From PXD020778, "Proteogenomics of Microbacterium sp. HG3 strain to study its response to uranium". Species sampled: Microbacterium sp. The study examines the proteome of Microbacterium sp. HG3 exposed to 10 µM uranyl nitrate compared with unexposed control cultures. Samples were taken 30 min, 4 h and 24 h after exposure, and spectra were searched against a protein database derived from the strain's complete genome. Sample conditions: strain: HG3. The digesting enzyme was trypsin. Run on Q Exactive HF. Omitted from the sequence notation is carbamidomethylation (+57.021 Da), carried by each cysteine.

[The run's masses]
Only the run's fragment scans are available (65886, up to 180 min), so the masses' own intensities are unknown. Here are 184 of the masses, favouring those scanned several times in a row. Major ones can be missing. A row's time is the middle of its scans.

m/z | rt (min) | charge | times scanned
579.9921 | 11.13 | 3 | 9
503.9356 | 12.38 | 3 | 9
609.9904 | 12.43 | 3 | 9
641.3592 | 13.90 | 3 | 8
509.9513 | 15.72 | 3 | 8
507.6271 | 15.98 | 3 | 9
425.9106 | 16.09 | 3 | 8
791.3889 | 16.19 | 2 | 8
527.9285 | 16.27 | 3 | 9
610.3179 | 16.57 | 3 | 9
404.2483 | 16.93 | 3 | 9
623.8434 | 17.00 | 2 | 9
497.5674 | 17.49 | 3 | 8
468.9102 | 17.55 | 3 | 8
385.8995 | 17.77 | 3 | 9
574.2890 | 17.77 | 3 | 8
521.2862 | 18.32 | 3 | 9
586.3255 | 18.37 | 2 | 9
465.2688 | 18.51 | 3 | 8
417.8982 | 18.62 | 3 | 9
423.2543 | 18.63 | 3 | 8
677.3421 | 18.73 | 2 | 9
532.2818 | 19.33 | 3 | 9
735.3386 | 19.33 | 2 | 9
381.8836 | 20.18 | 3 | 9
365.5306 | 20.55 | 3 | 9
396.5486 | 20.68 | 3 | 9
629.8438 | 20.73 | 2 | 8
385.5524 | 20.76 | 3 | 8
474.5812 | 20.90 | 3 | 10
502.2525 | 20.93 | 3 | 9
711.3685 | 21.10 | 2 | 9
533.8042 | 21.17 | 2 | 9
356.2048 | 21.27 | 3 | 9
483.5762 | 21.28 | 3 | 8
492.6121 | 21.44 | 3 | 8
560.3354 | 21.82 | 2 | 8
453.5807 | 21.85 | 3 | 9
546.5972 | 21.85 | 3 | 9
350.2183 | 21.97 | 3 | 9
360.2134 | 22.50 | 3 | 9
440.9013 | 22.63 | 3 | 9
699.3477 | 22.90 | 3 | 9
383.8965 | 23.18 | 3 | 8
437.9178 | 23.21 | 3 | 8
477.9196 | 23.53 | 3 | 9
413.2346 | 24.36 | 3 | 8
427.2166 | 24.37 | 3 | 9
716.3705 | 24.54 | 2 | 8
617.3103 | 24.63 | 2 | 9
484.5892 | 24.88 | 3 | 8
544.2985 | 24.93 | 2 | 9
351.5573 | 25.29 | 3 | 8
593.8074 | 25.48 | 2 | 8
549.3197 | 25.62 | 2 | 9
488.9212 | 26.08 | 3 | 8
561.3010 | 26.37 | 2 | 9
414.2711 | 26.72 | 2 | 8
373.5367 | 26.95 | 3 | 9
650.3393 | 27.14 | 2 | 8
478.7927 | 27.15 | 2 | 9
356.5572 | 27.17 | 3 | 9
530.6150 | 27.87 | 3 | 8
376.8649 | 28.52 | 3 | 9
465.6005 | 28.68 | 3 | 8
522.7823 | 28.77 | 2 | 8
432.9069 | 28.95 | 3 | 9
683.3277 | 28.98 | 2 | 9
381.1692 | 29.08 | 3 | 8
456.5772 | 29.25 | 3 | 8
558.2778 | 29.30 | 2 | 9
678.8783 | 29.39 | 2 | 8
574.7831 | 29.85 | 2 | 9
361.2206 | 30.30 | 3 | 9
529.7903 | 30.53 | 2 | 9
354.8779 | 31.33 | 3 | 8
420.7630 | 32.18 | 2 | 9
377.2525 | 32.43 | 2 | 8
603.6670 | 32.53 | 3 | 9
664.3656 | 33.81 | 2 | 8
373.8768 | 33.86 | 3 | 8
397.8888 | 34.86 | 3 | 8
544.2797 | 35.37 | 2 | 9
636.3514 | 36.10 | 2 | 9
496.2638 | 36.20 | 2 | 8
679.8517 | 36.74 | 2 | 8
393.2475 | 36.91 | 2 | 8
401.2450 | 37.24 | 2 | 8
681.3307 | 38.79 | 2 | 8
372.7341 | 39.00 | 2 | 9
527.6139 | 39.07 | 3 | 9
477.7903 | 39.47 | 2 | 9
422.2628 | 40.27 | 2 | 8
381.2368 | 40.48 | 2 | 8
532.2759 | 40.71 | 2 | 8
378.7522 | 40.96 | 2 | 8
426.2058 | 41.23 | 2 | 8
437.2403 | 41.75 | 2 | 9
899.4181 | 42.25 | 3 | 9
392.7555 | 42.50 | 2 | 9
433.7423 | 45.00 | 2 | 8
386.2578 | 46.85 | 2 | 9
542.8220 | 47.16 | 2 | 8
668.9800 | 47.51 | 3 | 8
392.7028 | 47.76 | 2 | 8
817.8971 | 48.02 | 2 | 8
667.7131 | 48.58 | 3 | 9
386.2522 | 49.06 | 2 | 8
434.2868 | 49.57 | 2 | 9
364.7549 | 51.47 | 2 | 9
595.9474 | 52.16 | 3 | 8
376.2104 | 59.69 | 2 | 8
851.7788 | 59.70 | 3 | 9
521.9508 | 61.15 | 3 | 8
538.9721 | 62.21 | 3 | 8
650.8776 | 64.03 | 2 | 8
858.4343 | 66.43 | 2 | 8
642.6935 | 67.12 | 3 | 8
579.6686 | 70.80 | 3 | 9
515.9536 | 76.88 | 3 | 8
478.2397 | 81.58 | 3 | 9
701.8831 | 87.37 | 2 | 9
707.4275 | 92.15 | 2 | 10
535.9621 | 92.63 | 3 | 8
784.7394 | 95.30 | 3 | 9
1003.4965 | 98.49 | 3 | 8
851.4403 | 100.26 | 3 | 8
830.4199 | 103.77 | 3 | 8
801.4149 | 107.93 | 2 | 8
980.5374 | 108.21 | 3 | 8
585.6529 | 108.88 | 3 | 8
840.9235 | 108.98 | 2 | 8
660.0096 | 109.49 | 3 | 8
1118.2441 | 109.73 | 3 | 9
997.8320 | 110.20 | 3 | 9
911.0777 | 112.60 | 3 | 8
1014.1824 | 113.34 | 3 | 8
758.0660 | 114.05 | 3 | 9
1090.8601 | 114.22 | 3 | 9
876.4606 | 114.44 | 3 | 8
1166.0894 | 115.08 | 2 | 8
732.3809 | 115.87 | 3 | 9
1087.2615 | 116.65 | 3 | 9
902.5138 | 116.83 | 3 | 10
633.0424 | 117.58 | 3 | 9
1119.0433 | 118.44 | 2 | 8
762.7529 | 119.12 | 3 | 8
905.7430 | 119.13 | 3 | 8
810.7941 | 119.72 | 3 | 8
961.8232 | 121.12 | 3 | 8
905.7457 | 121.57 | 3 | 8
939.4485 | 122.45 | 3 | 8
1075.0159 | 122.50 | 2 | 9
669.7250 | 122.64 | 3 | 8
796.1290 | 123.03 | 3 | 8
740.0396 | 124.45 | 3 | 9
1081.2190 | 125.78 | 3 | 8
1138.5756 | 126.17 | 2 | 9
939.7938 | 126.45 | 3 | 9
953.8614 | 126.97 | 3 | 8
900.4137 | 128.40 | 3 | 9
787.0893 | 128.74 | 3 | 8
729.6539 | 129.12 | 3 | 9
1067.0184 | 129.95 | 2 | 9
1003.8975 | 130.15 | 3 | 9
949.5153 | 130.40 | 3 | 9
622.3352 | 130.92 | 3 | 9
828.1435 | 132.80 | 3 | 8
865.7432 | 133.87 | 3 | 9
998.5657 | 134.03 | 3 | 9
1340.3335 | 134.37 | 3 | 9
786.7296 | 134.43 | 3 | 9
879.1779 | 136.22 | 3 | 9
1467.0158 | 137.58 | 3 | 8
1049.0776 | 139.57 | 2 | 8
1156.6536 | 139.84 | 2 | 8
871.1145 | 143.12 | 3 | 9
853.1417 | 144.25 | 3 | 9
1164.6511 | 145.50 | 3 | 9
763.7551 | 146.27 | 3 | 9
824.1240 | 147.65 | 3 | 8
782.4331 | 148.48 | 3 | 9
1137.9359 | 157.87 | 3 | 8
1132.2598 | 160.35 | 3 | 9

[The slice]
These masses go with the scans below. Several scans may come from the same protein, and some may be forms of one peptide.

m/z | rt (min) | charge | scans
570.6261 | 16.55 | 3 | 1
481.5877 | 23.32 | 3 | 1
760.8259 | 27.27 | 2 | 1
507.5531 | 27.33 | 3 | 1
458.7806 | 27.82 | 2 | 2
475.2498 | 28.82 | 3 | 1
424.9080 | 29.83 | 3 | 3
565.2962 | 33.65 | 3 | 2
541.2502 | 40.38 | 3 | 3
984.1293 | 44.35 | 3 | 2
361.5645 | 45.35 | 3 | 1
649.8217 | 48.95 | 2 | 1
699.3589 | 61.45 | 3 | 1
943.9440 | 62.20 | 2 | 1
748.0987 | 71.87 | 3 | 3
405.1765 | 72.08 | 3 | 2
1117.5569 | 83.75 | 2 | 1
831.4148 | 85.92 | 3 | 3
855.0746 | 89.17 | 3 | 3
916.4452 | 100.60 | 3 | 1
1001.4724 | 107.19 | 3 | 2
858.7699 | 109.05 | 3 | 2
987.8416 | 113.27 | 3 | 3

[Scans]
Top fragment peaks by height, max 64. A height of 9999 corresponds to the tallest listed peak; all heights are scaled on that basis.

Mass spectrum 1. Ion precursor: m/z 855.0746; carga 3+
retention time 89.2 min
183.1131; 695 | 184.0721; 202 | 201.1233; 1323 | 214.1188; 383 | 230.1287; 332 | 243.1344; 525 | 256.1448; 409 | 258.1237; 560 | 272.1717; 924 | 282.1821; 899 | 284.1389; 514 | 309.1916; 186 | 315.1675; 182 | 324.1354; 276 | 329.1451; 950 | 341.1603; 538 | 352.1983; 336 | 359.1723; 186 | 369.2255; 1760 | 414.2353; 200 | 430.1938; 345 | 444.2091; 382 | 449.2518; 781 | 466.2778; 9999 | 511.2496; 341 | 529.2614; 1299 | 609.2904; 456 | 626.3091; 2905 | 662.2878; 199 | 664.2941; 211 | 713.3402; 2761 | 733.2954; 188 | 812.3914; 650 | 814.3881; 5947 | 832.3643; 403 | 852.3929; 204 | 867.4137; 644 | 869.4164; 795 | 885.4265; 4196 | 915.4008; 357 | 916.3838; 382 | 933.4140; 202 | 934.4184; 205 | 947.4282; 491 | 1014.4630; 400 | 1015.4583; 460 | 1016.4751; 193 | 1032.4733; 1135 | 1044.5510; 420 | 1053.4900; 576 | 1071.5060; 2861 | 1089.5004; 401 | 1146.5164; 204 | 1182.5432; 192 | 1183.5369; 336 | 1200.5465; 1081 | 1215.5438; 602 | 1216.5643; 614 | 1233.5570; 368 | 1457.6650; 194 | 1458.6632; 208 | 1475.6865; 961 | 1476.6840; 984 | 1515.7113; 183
Matched peaks:
ion	m/z
y2 +PR	272.1717
y3 +P	369.2255
y4 +P	466.2778
y5 +C	626.3091
y6 +S	713.3402
y7 +T	814.3881
y8 +A	885.4265
y9 +W	1071.5060
y10 +E	1200.5465
y18^2	1016.4751
b2 +VT	201.1233
y3-NH3	352.1983
y4-NH3	449.2518
y8-H2O	867.4137
y9-H2O	1053.4900
y10-H2O	1182.5432
b2-H2O	183.1131
b3-H2O	282.1821
b6-H2O	609.2904
b8-H2O	852.3929
b9-H2O	1015.4583
internal WA-CO	230.1287
internal LE	243.1344
internal PW-CO	256.1448
internal WA	258.1237
internal PW	284.1389
internal PWG	341.1603
internal WAT	359.1723
y10-H2O+i	1183.5369
Best match: VTVDDPWGYGASLEWATSCPPPR selected as M+2 (90%)

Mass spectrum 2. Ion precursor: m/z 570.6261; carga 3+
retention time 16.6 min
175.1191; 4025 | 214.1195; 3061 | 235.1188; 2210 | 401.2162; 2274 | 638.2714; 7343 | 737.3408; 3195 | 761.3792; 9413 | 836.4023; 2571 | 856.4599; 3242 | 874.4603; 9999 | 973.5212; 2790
Matched peaks:
ion	m/z
y1 +R	175.1191
y3 +PE	401.2162
y7	761.3792
y8 +L	874.4603
b2 +HP	235.1188
b6	638.2714
b7 +V	737.3408
b8 +V	836.4023
y8-H2O	856.4599
Best match: HPAGM[Oxidation]QVVLGTTTPER (90%)

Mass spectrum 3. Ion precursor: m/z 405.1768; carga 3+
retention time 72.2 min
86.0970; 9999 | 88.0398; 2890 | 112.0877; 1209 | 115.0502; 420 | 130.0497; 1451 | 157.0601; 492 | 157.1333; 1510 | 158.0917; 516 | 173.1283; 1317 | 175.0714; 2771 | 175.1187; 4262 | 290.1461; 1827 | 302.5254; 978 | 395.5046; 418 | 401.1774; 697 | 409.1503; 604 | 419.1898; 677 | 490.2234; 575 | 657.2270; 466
Matched peaks: -
Best match: no peptide assigned

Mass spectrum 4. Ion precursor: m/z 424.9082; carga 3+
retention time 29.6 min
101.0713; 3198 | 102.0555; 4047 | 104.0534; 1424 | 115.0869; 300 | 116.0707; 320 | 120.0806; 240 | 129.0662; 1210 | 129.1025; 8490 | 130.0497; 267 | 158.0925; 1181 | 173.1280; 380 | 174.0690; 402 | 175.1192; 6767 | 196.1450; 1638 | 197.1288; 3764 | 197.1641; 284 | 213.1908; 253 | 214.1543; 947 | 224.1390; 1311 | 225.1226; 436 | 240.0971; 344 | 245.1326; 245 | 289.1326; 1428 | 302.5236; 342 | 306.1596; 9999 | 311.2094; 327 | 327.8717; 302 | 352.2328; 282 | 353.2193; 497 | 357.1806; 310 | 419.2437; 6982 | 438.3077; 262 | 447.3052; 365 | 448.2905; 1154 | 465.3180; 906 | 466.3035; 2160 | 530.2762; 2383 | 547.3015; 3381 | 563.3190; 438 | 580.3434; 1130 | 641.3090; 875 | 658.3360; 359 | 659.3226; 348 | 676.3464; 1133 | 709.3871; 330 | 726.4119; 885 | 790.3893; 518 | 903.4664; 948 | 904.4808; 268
Matched peaks:
ion	m/z
y1 +R	175.1192
y2 +M	306.1596
y3 +I	419.2437
y4 +Q	547.3015
y5 +E	676.3464
y6 +N	790.3893
y7 +L	903.4664
b6	726.4119
y1-NH3	158.0925
y2-NH3	289.1326
y4-NH3	530.2762
y5-H2O	658.3360
y5-NH3	659.3226
b2-H2O	224.1390
b2-NH3	225.1226
b3-H2O	352.2328
b3-NH3	353.2193
b4-H2O	465.3180
b4-NH3	466.3035
b5-NH3	580.3434
b6-NH3	709.3871
a1	101.0713
a2	214.1543
internal IM	245.1326
imm(E)	102.0555
imm(M)	104.0534
Best match: QLKLNEQIMR (99%)

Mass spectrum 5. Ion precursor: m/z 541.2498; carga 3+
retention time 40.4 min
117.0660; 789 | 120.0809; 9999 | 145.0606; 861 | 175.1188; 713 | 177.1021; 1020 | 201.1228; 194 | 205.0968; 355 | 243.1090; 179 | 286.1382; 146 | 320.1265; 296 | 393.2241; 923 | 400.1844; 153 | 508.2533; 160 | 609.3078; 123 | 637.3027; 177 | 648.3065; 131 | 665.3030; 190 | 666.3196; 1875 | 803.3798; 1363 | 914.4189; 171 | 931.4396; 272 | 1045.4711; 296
Matched peaks:
ion	m/z
y1 +R	175.1188
y3 +AF	393.2241
y4 +D	508.2533
y6 +GT	666.3196
y7 +H	803.3798
y8 +Q	931.4396
y9 +N	1045.4711
y11^2 +DL	637.3027
b2 +SG	145.0606
y6-H2O	648.3065
y8-NH3	914.4189
a2	117.0660
internal GF-CO	177.1021
internal GF	205.0968
internal NQ	243.1090
internal GDL	286.1382
internal FGD	320.1265
internal GDLN	400.1844
imm(F)	120.0809
Best match: SGFGDLNQHGTDAFR (99%)

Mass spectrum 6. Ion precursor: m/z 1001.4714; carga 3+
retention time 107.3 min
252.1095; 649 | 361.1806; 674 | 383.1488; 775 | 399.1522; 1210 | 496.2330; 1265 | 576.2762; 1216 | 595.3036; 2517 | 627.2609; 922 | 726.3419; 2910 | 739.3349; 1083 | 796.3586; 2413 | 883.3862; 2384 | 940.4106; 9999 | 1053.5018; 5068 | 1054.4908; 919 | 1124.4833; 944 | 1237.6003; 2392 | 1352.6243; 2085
Matched peaks:
ion	m/z
y3 +GER	361.1806
y6 +GSA	576.2762
y7 +Y	739.3349
y8 +G	796.3586
y9 +S	883.3862
y10 +G	940.4106
y11 +I	1053.5018
y13 +AL	1237.6003
b2 +NH	252.1095
b3 +M	383.1488
b4 +I	496.2330
b5 +V	595.3036
b6 +M	726.3419
b10	1124.4833
internal PDAD	399.1522
internal PDADLD	627.2609
Best match: NHMIVMPDADLDQAVDALIGSGYGSAGER (99%)

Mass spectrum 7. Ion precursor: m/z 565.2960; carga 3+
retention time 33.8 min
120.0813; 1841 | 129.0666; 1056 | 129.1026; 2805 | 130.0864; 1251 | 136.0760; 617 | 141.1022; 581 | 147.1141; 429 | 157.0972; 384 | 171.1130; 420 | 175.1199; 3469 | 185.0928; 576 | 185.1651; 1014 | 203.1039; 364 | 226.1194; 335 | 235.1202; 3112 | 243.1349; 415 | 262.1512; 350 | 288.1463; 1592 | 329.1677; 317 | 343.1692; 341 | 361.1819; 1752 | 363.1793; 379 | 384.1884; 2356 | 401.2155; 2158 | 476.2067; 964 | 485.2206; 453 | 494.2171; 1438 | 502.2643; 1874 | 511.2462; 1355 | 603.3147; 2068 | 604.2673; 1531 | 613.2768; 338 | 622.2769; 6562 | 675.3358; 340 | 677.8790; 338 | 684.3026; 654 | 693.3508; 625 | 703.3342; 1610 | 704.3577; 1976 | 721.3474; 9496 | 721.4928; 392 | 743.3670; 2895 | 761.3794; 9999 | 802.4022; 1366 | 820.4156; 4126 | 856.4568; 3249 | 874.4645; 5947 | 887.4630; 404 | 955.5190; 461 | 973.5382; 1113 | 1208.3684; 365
Compared with scan 2, this peptide measures about 15.99 Da lighter. Recurring here: that scan's b2, y1, y3, y7 and y8. Moved by the same mass: scan 2's b6 to 622.2769, b7 to 721.3474, b8 to 820.4156.
Matched peaks:
ion	m/z
y1 +R	175.1199
y3 +PE	401.2155
y4 +T	502.2643
y5 +T	603.3147
y6 +T	704.3577
y7 +G	761.3794
y8 +L	874.4645
y9 +V	973.5382
b2 +HP	235.1202
b4 +AG	363.1793
b5 +M	494.2171
b6 +Q	622.2769
b7 +V	721.3474
b7^2	361.1819
b8 +V	820.4156
y3-NH3	384.1884
y7-H2O	743.3670
y8-H2O	856.4568
y9-H2O	955.5190
b3-H2O	288.1463
b5-H2O	476.2067
b6-H2O	604.2673
b7-H2O	703.3342
b8-H2O	802.4022
a7	693.3508
internal AG	129.0666
internal LG	171.1130
internal TT-H2O	185.0928
internal TT	203.1039
internal PAG	226.1194
internal PAGMQ	485.2206
Best match: HPAGMQVVLGTTTPER (99%)

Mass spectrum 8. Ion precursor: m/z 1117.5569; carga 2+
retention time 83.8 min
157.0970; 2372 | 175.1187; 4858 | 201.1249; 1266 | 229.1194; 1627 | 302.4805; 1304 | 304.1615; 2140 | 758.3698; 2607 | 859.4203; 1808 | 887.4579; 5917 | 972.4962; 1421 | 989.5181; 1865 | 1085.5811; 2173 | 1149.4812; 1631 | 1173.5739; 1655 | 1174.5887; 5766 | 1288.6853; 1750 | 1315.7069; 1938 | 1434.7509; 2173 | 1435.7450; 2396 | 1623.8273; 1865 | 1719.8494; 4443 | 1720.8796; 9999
Matched peaks:
ion	m/z
y1 +R	175.1187
y2 +E	304.1615
y6	758.3698
y7 +T	859.4203
y8 +L	972.4962
y9 +I	1085.5811
y11 +MV	1315.7069
y14 +YEL	1720.8796
internal ID-CO	201.1249
internal ID	229.1194
Best match: M[Oxidation]THQYELMVILTPEIDER (90%)

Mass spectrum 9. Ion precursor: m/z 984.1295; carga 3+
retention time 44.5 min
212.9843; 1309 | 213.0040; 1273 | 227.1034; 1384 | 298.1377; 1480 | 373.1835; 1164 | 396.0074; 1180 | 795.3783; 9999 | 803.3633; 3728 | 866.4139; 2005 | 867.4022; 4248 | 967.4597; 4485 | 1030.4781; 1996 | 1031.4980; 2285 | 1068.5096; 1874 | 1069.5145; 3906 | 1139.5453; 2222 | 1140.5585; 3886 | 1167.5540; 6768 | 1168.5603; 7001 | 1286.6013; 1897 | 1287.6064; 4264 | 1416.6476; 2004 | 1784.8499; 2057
Matched peaks:
ion	m/z
y7	795.3783
y8 +A	866.4139
y9 +T	967.4597
y10 +T	1068.5096
y11 +A	1139.5453
y12 +F	1286.6013
b3 +SER	373.1835
b7	803.3633
b10 +LNH	1167.5540
b20-H2O^2	1069.5145
internal PE	227.1034
internal PEA	298.1377
b10+i	1168.5603
Best match: SERPAFDLNHPEAAEFATTAPGEREAH (90%)

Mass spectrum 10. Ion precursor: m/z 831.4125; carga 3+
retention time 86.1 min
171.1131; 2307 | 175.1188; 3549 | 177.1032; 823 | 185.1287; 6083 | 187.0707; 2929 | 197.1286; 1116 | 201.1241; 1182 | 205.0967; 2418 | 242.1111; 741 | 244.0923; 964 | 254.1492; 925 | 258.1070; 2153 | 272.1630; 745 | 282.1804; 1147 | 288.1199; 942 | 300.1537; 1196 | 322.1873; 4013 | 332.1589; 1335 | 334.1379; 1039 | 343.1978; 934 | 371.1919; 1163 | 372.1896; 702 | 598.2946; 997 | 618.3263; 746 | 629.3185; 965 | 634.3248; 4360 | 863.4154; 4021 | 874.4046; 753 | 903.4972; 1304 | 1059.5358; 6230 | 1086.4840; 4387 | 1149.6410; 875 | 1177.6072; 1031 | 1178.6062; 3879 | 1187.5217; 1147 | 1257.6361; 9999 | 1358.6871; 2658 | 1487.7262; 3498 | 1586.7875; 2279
Matched peaks:
ion	m/z
y1 +R	175.1188
y2 +F	322.1873
y4 +FE	598.2946
y7 +GHA	863.4154
y9 +PV	1059.5358
y11 +PT	1257.6361
y11^2	629.3185
y12 +T	1358.6871
y13 +E	1487.7262
y14 +V	1586.7875
b2 +IA	185.1287
internal FG-CO	177.1032
internal GE	187.0707
internal PV	197.1286
internal FG	205.0967
internal GPS	242.1111
internal GEG	244.0923
internal PVG	254.1492
internal TPT	300.1537
internal PSF	332.1589
internal FGE	334.1379
Best match: IAFGEGPSFVETPTPVGHAFEFR (90%)

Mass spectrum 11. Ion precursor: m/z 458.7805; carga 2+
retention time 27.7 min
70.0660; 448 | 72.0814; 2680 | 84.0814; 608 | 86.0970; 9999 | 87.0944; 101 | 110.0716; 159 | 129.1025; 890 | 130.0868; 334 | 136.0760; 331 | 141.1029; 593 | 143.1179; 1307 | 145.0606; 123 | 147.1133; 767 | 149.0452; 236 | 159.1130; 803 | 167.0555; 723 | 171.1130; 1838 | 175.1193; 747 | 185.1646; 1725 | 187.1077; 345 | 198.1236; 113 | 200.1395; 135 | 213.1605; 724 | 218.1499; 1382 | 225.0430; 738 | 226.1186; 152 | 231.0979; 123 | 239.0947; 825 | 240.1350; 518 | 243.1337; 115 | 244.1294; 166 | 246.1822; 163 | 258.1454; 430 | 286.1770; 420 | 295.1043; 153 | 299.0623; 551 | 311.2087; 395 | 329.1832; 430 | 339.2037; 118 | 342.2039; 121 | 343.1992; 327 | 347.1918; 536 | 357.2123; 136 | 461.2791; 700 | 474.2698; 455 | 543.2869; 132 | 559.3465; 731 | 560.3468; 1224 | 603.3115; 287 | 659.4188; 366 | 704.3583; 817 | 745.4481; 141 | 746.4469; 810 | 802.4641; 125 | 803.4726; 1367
Matched peaks:
ion	m/z
y1 +K	147.1133
y2 +A	218.1499
y3 +E	347.1918
y5 +VI	559.3465
y7 +SV	745.4481
y8 +G	802.4641
b2 +LG	171.1130
b3 +S	258.1454
b4 +V	357.2123
y1-H2O	129.1025
y1-NH3	130.0868
y2-H2O	200.1395
y3-H2O	329.1832
b3-H2O	240.1350
b4-H2O	339.2037
a2	143.1179
internal GS	145.0606
internal SV-CO	159.1130
internal VI-CO	185.1646
internal SV	187.1077
internal VI	213.1605
internal GSV-H2O	226.1186
internal IE	243.1337
internal GSV	244.1294
internal SVV	286.1770
internal VIE	342.2039
internal GSVV	343.1992
imm(V)	72.0814
imm(K-NH3)	84.0814
imm(L/I)	86.0970
y5+i	560.3468
y7+i	746.4469
y8+i	803.4726
Best match: LGSVVIEAK selected as M+1 (90%) or LGSLAKATR (5%)

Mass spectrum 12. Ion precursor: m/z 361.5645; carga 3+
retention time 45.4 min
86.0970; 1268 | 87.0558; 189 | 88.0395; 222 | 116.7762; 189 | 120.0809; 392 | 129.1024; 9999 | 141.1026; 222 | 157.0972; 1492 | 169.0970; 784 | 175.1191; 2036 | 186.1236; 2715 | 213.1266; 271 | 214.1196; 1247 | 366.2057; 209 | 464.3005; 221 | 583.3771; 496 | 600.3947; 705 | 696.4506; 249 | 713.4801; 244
Matched peaks:
ion	m/z
y1 +R	175.1191
y5	600.3947
y6 +L	713.4801
b2 +GV	157.0972
y5-NH3	583.3771
y6-NH3	696.4506
a2	129.1024
internal VN-CO	186.1236
internal VN	214.1196
imm(L/I)	86.0970
imm(N)	87.0558
Best match: GVNVLGLVRR (75%) or GVNVIGLVRR (15%)

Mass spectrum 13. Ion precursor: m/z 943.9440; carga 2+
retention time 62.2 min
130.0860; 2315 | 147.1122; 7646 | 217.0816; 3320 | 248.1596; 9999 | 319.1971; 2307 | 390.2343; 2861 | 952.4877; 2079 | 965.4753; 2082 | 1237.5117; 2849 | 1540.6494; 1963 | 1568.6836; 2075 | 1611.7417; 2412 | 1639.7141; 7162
Matched peaks:
ion	m/z
y1 +K	147.1122
y2 +T	248.1596
y3 +A	319.1971
y4 +A	390.2343
y9	965.4753
b2 +SE	217.0816
b13	1568.6836
b14 +A	1639.7141
y1-NH3	130.0860
Best match: SEFDWTRPMSPYAATK (90%)

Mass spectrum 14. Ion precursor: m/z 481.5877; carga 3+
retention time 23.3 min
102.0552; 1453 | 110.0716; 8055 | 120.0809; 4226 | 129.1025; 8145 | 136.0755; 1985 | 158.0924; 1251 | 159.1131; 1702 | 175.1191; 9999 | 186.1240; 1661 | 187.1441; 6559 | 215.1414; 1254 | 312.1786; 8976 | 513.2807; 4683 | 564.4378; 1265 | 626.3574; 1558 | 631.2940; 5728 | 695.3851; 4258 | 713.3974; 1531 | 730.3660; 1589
Matched peaks:
ion	m/z
y1 +R	175.1191
y2 +H	312.1786
y5 +GFD	631.2940
y6 +V	730.3660
b5	513.2807
b6 +L	626.3574
b7 +S	713.3974
y1-NH3	158.0924
b7-H2O	695.3851
imm(E)	102.0552
imm(H)	110.0716
imm(F)	120.0809
Best match: RAVGELSVGFDHR (99%)

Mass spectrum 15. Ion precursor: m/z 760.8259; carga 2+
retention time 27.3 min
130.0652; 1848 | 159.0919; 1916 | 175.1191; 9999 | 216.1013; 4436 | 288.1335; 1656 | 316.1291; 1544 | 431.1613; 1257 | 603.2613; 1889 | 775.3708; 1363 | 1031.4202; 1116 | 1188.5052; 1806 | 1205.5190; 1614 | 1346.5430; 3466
Matched peaks:
ion	m/z
y1 +R	175.1191
y6	775.3708
y10	1205.5190
y10^2	603.2613
b2 +WE	316.1291
b11	1346.5430
y10-NH3	1188.5052
a2	288.1335
internal PSMD	431.1613
imm(W)	159.0919
Best match: WEPSMDEAERDR (90%)

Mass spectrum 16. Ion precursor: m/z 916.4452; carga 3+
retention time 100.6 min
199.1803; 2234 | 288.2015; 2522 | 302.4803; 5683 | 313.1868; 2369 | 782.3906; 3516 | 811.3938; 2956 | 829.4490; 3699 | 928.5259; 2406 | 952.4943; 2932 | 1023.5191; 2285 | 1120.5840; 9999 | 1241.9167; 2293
Matched peaks:
ion	m/z
y2 +LR	288.2015
y6	782.3906
y8 +GI	952.4943
y9 +A	1023.5191
y10 +P	1120.5840
b6	811.3938
Best match: KYQDIYPLNFDNDPAGIYAEMLR selected as M+1 (80%) or none of these (20%)

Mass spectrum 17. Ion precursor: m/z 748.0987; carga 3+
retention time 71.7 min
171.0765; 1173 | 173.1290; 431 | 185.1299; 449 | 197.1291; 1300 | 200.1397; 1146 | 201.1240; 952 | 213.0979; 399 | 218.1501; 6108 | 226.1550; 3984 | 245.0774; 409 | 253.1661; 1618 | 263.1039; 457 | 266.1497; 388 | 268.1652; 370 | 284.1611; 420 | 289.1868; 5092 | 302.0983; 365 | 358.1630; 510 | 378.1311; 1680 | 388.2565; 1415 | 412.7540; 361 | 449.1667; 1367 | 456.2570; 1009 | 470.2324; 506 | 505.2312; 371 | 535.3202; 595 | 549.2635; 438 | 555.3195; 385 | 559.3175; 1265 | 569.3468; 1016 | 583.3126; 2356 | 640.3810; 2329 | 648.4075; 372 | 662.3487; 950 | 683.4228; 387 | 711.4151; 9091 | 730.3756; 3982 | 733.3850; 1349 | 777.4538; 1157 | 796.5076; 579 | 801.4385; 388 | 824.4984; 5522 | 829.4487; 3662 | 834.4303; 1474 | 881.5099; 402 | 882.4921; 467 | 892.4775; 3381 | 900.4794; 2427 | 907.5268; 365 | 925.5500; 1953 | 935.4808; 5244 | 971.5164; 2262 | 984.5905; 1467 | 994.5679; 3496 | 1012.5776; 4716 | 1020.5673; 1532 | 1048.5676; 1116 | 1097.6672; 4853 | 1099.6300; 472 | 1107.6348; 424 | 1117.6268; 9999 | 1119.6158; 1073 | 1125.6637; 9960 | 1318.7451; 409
Matched peaks:
ion	m/z
y2 +AK	218.1501
y3 +A	289.1868
y4 +V	388.2565
y5 +F	535.3202
y5^2	268.1652
y6 +L	648.4075
y7 +E	777.4538
y8 +D	892.4775
y9 +K	1020.5673
y10 +P	1117.6268
y10^2	559.3175
b4	456.2570
b5 +I	569.3468
b6 +A	640.3810
b7 +A	711.4151
b8 +L	824.4984
b8^2	412.7540
b9 +T	925.5500
b10 +S	1012.5776
b11 +L	1125.6637
y2-H2O	200.1397
y2-NH3	201.1240
b2-NH3	253.1661
b9-H2O	907.5268
b10-H2O	994.5679
a7	683.4228
a8	796.5076
a10	984.5905
a11	1097.6672
internal IA	185.1299
internal PK	226.1550
internal DE	245.0774
internal DEL	358.1630
internal DELF	505.2312
internal PKDEL	583.3126
internal PKDELF	730.3756
Best match: IRGEIAALTSLPKDELFVAAK (99%)
Probable second peptide in the scan: FDDAITTALSETGR [z=2] - b2 263.1039, b3 378.1311, b4 449.1667, y5 549.2635, y6 662.3487, y7 733.3850, y8 834.4303, y9 935.4808, y10 1048.5676

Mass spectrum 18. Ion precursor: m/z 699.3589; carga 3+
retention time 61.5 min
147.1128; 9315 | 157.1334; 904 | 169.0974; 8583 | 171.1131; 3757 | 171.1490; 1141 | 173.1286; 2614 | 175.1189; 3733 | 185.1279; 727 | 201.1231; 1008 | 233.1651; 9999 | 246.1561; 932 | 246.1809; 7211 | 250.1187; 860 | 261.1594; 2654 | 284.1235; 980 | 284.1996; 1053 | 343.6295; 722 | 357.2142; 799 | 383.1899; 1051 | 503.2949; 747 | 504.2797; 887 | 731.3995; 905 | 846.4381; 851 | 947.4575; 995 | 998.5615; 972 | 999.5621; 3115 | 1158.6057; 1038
Matched peaks: -
Best match: unknown

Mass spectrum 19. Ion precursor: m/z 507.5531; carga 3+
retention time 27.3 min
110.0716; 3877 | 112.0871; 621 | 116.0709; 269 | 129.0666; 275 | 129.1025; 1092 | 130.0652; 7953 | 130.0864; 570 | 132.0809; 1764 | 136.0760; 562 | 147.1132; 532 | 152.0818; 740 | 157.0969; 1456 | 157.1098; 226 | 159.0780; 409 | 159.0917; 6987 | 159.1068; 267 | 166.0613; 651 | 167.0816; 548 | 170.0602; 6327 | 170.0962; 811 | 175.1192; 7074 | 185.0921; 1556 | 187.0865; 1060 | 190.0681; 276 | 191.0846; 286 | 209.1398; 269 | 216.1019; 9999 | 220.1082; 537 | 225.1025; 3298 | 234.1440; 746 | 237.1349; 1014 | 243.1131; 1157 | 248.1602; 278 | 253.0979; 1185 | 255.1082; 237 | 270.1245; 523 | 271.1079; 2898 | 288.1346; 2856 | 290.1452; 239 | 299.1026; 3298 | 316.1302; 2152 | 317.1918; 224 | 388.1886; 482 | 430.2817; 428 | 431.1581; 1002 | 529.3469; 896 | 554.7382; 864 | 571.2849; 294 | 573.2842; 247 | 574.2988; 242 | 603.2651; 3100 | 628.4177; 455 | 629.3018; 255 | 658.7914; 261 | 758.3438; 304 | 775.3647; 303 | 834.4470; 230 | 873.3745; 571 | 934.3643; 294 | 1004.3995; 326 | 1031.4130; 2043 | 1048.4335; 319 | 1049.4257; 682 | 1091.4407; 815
Same neutral mass as scan 15, at another charge and at about the same time. The peaks in common include scan 15's b2, y1, y6 and y10^2.
Matched peaks:
ion	m/z
y1 +R	175.1192
y2 +D	290.1452
y6	775.3647
y6^2	388.1886
y9^2 +SMD	554.7382
y10^2 +P	603.2651
b2 +WE	316.1302
y1-H2O	157.1098
y5-NH3	629.3018
y6-NH3	758.3438
y7-NH3	873.3745
y9-NH3	1091.4407
a2	288.1346
internal PSMD	431.1581
imm(R-NH3)	112.0871
imm(W)	159.0917
Best match: WEPSMDEAERDR (90%)

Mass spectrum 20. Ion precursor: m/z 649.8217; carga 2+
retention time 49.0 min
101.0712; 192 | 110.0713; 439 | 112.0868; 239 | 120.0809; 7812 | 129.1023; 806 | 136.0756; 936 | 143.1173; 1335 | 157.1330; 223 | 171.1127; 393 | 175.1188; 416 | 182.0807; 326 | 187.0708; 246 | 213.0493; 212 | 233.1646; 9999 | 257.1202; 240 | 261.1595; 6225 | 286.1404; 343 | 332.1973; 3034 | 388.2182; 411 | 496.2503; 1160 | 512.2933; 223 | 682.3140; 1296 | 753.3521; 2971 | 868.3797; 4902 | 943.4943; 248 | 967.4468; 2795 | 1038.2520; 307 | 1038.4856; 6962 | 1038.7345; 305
Matched peaks:
ion	m/z
y1 +Y	182.0807
y4 +RAS	496.2503
y6 +AD	682.3140
y7 +A	753.3521
y8 +D	868.3797
y9 +V	967.4468
y10 +A	1038.4856
b2 +FI	261.1595
b3 +A	332.1973
a2	233.1646
internal AV-CO	143.1173
internal AV	171.1127
internal DA	187.0708
internal AVD	286.1404
imm(R-NH3)	112.0868
imm(F)	120.0809
imm(Y)	136.0756
Best match: FIAVDAADRASY (99%)

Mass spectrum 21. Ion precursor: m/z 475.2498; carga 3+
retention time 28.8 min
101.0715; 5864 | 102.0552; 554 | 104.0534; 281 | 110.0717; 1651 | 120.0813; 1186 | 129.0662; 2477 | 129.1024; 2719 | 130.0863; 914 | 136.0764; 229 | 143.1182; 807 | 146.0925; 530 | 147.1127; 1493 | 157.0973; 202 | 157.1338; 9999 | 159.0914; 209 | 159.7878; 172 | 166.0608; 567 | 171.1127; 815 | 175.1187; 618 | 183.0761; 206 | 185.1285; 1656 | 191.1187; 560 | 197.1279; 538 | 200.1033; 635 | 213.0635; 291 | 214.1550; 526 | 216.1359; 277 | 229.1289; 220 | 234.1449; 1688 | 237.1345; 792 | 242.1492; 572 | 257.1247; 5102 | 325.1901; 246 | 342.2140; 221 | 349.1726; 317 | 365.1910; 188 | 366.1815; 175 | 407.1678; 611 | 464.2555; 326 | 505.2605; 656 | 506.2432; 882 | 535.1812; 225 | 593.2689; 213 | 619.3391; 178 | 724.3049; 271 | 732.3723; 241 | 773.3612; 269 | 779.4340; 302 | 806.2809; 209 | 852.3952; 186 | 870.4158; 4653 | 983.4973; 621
Matched peaks:
ion	m/z
y1 +K	147.1127
y4 +VSM	464.2555
y7 +GHD	773.3612
y8 +P	870.4158
y9 +L	983.4973
b2 +AI	185.1285
b3 +G	242.1492
y1-H2O	129.1024
y1-NH3	130.0863
y8-H2O	852.3952
a2	157.1338
a3	214.1550
internal GA	129.0662
internal IG-CO	143.1182
internal IG	171.1127
internal AQ	200.1033
internal GAQ	257.1247
internal PGHD	407.1678
internal PGHDVS	593.2689
imm(Q)	101.0715
imm(M)	104.0534
imm(H)	110.0717
Best match: AIGAQLPGHDVSMK (95%)

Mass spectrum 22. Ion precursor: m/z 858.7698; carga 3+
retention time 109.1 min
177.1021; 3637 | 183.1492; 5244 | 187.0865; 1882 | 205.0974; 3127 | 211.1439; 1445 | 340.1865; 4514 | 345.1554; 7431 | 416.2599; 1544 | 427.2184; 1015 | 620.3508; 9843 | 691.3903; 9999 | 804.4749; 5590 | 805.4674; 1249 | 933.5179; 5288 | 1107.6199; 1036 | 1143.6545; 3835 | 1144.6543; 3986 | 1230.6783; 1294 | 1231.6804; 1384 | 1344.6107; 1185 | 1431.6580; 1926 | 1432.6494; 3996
Matched peaks:
ion	m/z
y4	416.2599
y6 +GF	620.3508
y7 +A	691.3903
y8 +L	804.4749
y9 +E	933.5179
y11 +PL	1143.6545
y12 +S	1230.6783
b3 +SAW	345.1554
b11	1344.6107
b12 +S	1431.6580
internal GF-CO	177.1021
internal PL-CO	183.1492
internal GF	205.0974
internal PL	211.1439
internal PLE	340.1865
internal SPLE	427.2184
y11+i	1144.6543
y12+i	1231.6804
Best match: SAWMNTPDRVWSPLELAGFGLAR (90%)

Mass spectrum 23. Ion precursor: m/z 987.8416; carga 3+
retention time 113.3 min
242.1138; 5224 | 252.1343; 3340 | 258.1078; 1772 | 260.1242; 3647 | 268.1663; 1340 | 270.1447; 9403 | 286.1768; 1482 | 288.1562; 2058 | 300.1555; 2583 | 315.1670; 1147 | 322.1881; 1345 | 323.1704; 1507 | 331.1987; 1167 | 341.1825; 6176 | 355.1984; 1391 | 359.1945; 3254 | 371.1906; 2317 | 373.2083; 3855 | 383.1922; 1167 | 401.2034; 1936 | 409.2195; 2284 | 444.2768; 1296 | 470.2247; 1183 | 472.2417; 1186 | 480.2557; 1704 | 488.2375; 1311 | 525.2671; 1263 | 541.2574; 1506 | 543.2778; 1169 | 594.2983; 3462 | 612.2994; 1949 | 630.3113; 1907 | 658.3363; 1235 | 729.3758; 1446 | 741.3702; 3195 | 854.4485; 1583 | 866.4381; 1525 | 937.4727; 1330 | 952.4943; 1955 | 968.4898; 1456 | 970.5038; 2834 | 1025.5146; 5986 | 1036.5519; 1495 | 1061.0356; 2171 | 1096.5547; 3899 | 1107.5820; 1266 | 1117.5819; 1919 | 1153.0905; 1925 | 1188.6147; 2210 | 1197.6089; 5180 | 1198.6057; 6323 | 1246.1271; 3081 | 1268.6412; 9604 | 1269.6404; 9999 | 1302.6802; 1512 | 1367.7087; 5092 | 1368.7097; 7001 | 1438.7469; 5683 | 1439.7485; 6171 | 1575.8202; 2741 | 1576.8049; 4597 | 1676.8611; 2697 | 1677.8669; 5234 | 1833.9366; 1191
Matched peaks:
ion	m/z
y2 +FR	322.1881
y3 +S	409.2195
y4 +A	480.2557
y5 +N	594.2983
y6 +F	741.3702
y6^2	371.1906
y7 +L	854.4485
y8 +N	968.4898
y9 +G	1025.5146
y10 +A	1096.5547
y11 +T	1197.6089
y12 +A	1268.6412
y13 +V	1367.7087
y14 +A	1438.7469
y15 +H	1575.8202
y16 +T	1676.8611
y19^2 +AGV	952.4943
b3 +VST	288.1562
b4 +A	359.1945
b7 +LDA	658.3363
b8 +A	729.3758
b3-H2O	270.1447
b4-H2O	341.1825
b15-H2O	1368.7097
b17-H2O	1576.8049
a4	331.1987
internal STA-H2O	242.1138
internal DAA	258.1078
internal STA	260.1242
internal TAL-H2O	268.1663
internal TAL	286.1768
internal ALD	300.1555
internal STAL	373.2083
internal TALD	401.2034
y11+i	1198.6057
y12+i	1269.6404
y14+i	1439.7485
y16+i	1677.8669
Best match: VSTALDAALTDAGVTHAVATAGNLFNASFR (99%)

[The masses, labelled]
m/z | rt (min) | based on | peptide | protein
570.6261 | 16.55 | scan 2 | HPAGM[Oxidation]QVVLGTTTPER | -
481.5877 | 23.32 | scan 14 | RAVGELSVGFDHR | -
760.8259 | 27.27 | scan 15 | WEPSMDEAERDR | -
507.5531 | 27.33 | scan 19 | WEPSMDEAERDR | -
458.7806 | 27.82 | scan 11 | LGSVVIEAK selected as M+1 | ettA
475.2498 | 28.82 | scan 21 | AIGAQLPGHDVSMK | -
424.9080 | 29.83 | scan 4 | QLKLNEQIMR | rpsF
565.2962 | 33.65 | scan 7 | HPAGMQVVLGTTTPER | -
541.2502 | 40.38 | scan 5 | SGFGDLNQHGTDAFR | methylmalonate-semialdehyde dehydrogenase (CoA acylating) (A0AAD3ZZ49)
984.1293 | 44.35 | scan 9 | SERPAFDLNHPEAAEFATTAPGEREAH | ctaD1
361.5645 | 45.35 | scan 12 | GVNVLGLVRR (I or L uncertain) | enoyl-[acyl-carrier-protein] reductase (A0A147EW67)
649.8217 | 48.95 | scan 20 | FIAVDAADRASY | -
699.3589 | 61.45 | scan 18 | unknown | -
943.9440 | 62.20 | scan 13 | SEFDWTRPMSPYAATK | -
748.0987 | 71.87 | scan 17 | IRGEIAALTSLPKDELFVAAK | -
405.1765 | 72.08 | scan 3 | unknown | -
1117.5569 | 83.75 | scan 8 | M[Oxidation]THQYELMVILTPEIDER | rpsF
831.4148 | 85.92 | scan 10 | IAFGEGPSFVETPTPVGHAFEFR | -
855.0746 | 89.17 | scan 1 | VTVDDPWGYGASLEWATSCPPPR selected as M+2 | a variant or close relative of ctaD1
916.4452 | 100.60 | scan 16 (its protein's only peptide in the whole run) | KYQDIYPLNFDNDPAGIYAEMLR selected as M+1 (uncertain) | glgE, if the peptide is right (rests on one peptide)
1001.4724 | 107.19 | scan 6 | NHMIVMPDADLDQAVDALIGSGYGSAGER | methylmalonate-semialdehyde dehydrogenase (CoA acylating) (A0AAD3ZZ49)
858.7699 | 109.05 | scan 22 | SAWMNTPDRVWSPLELAGFGLAR | -
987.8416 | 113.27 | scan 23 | VSTALDAALTDAGVTHAVATAGNLFNASFR | -

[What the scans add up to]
- Scans 1 and 9: 2 peptides of Cytochrome c oxidase subunit 1 (ctaD1, A0A4Y4B317, Microbacterium maritypicum) or of its close relatives.
- Scans 4 and 8: 2 peptides of 30S ribosomal protein S6 (rpsF, A0ACD4B662, Microbacterium maritypicum). These scans cover residues 1-18 and 79-88 of its 122 residues.
- Scans 5 and 6: 2 peptides of methylmalonate-semialdehyde dehydrogenase (CoA acylating) (F6W70_01650, A0AAD3ZZ49, Microbacterium maritypicum). These scans cover residues 253-281 and 457-471 of its 500 residues.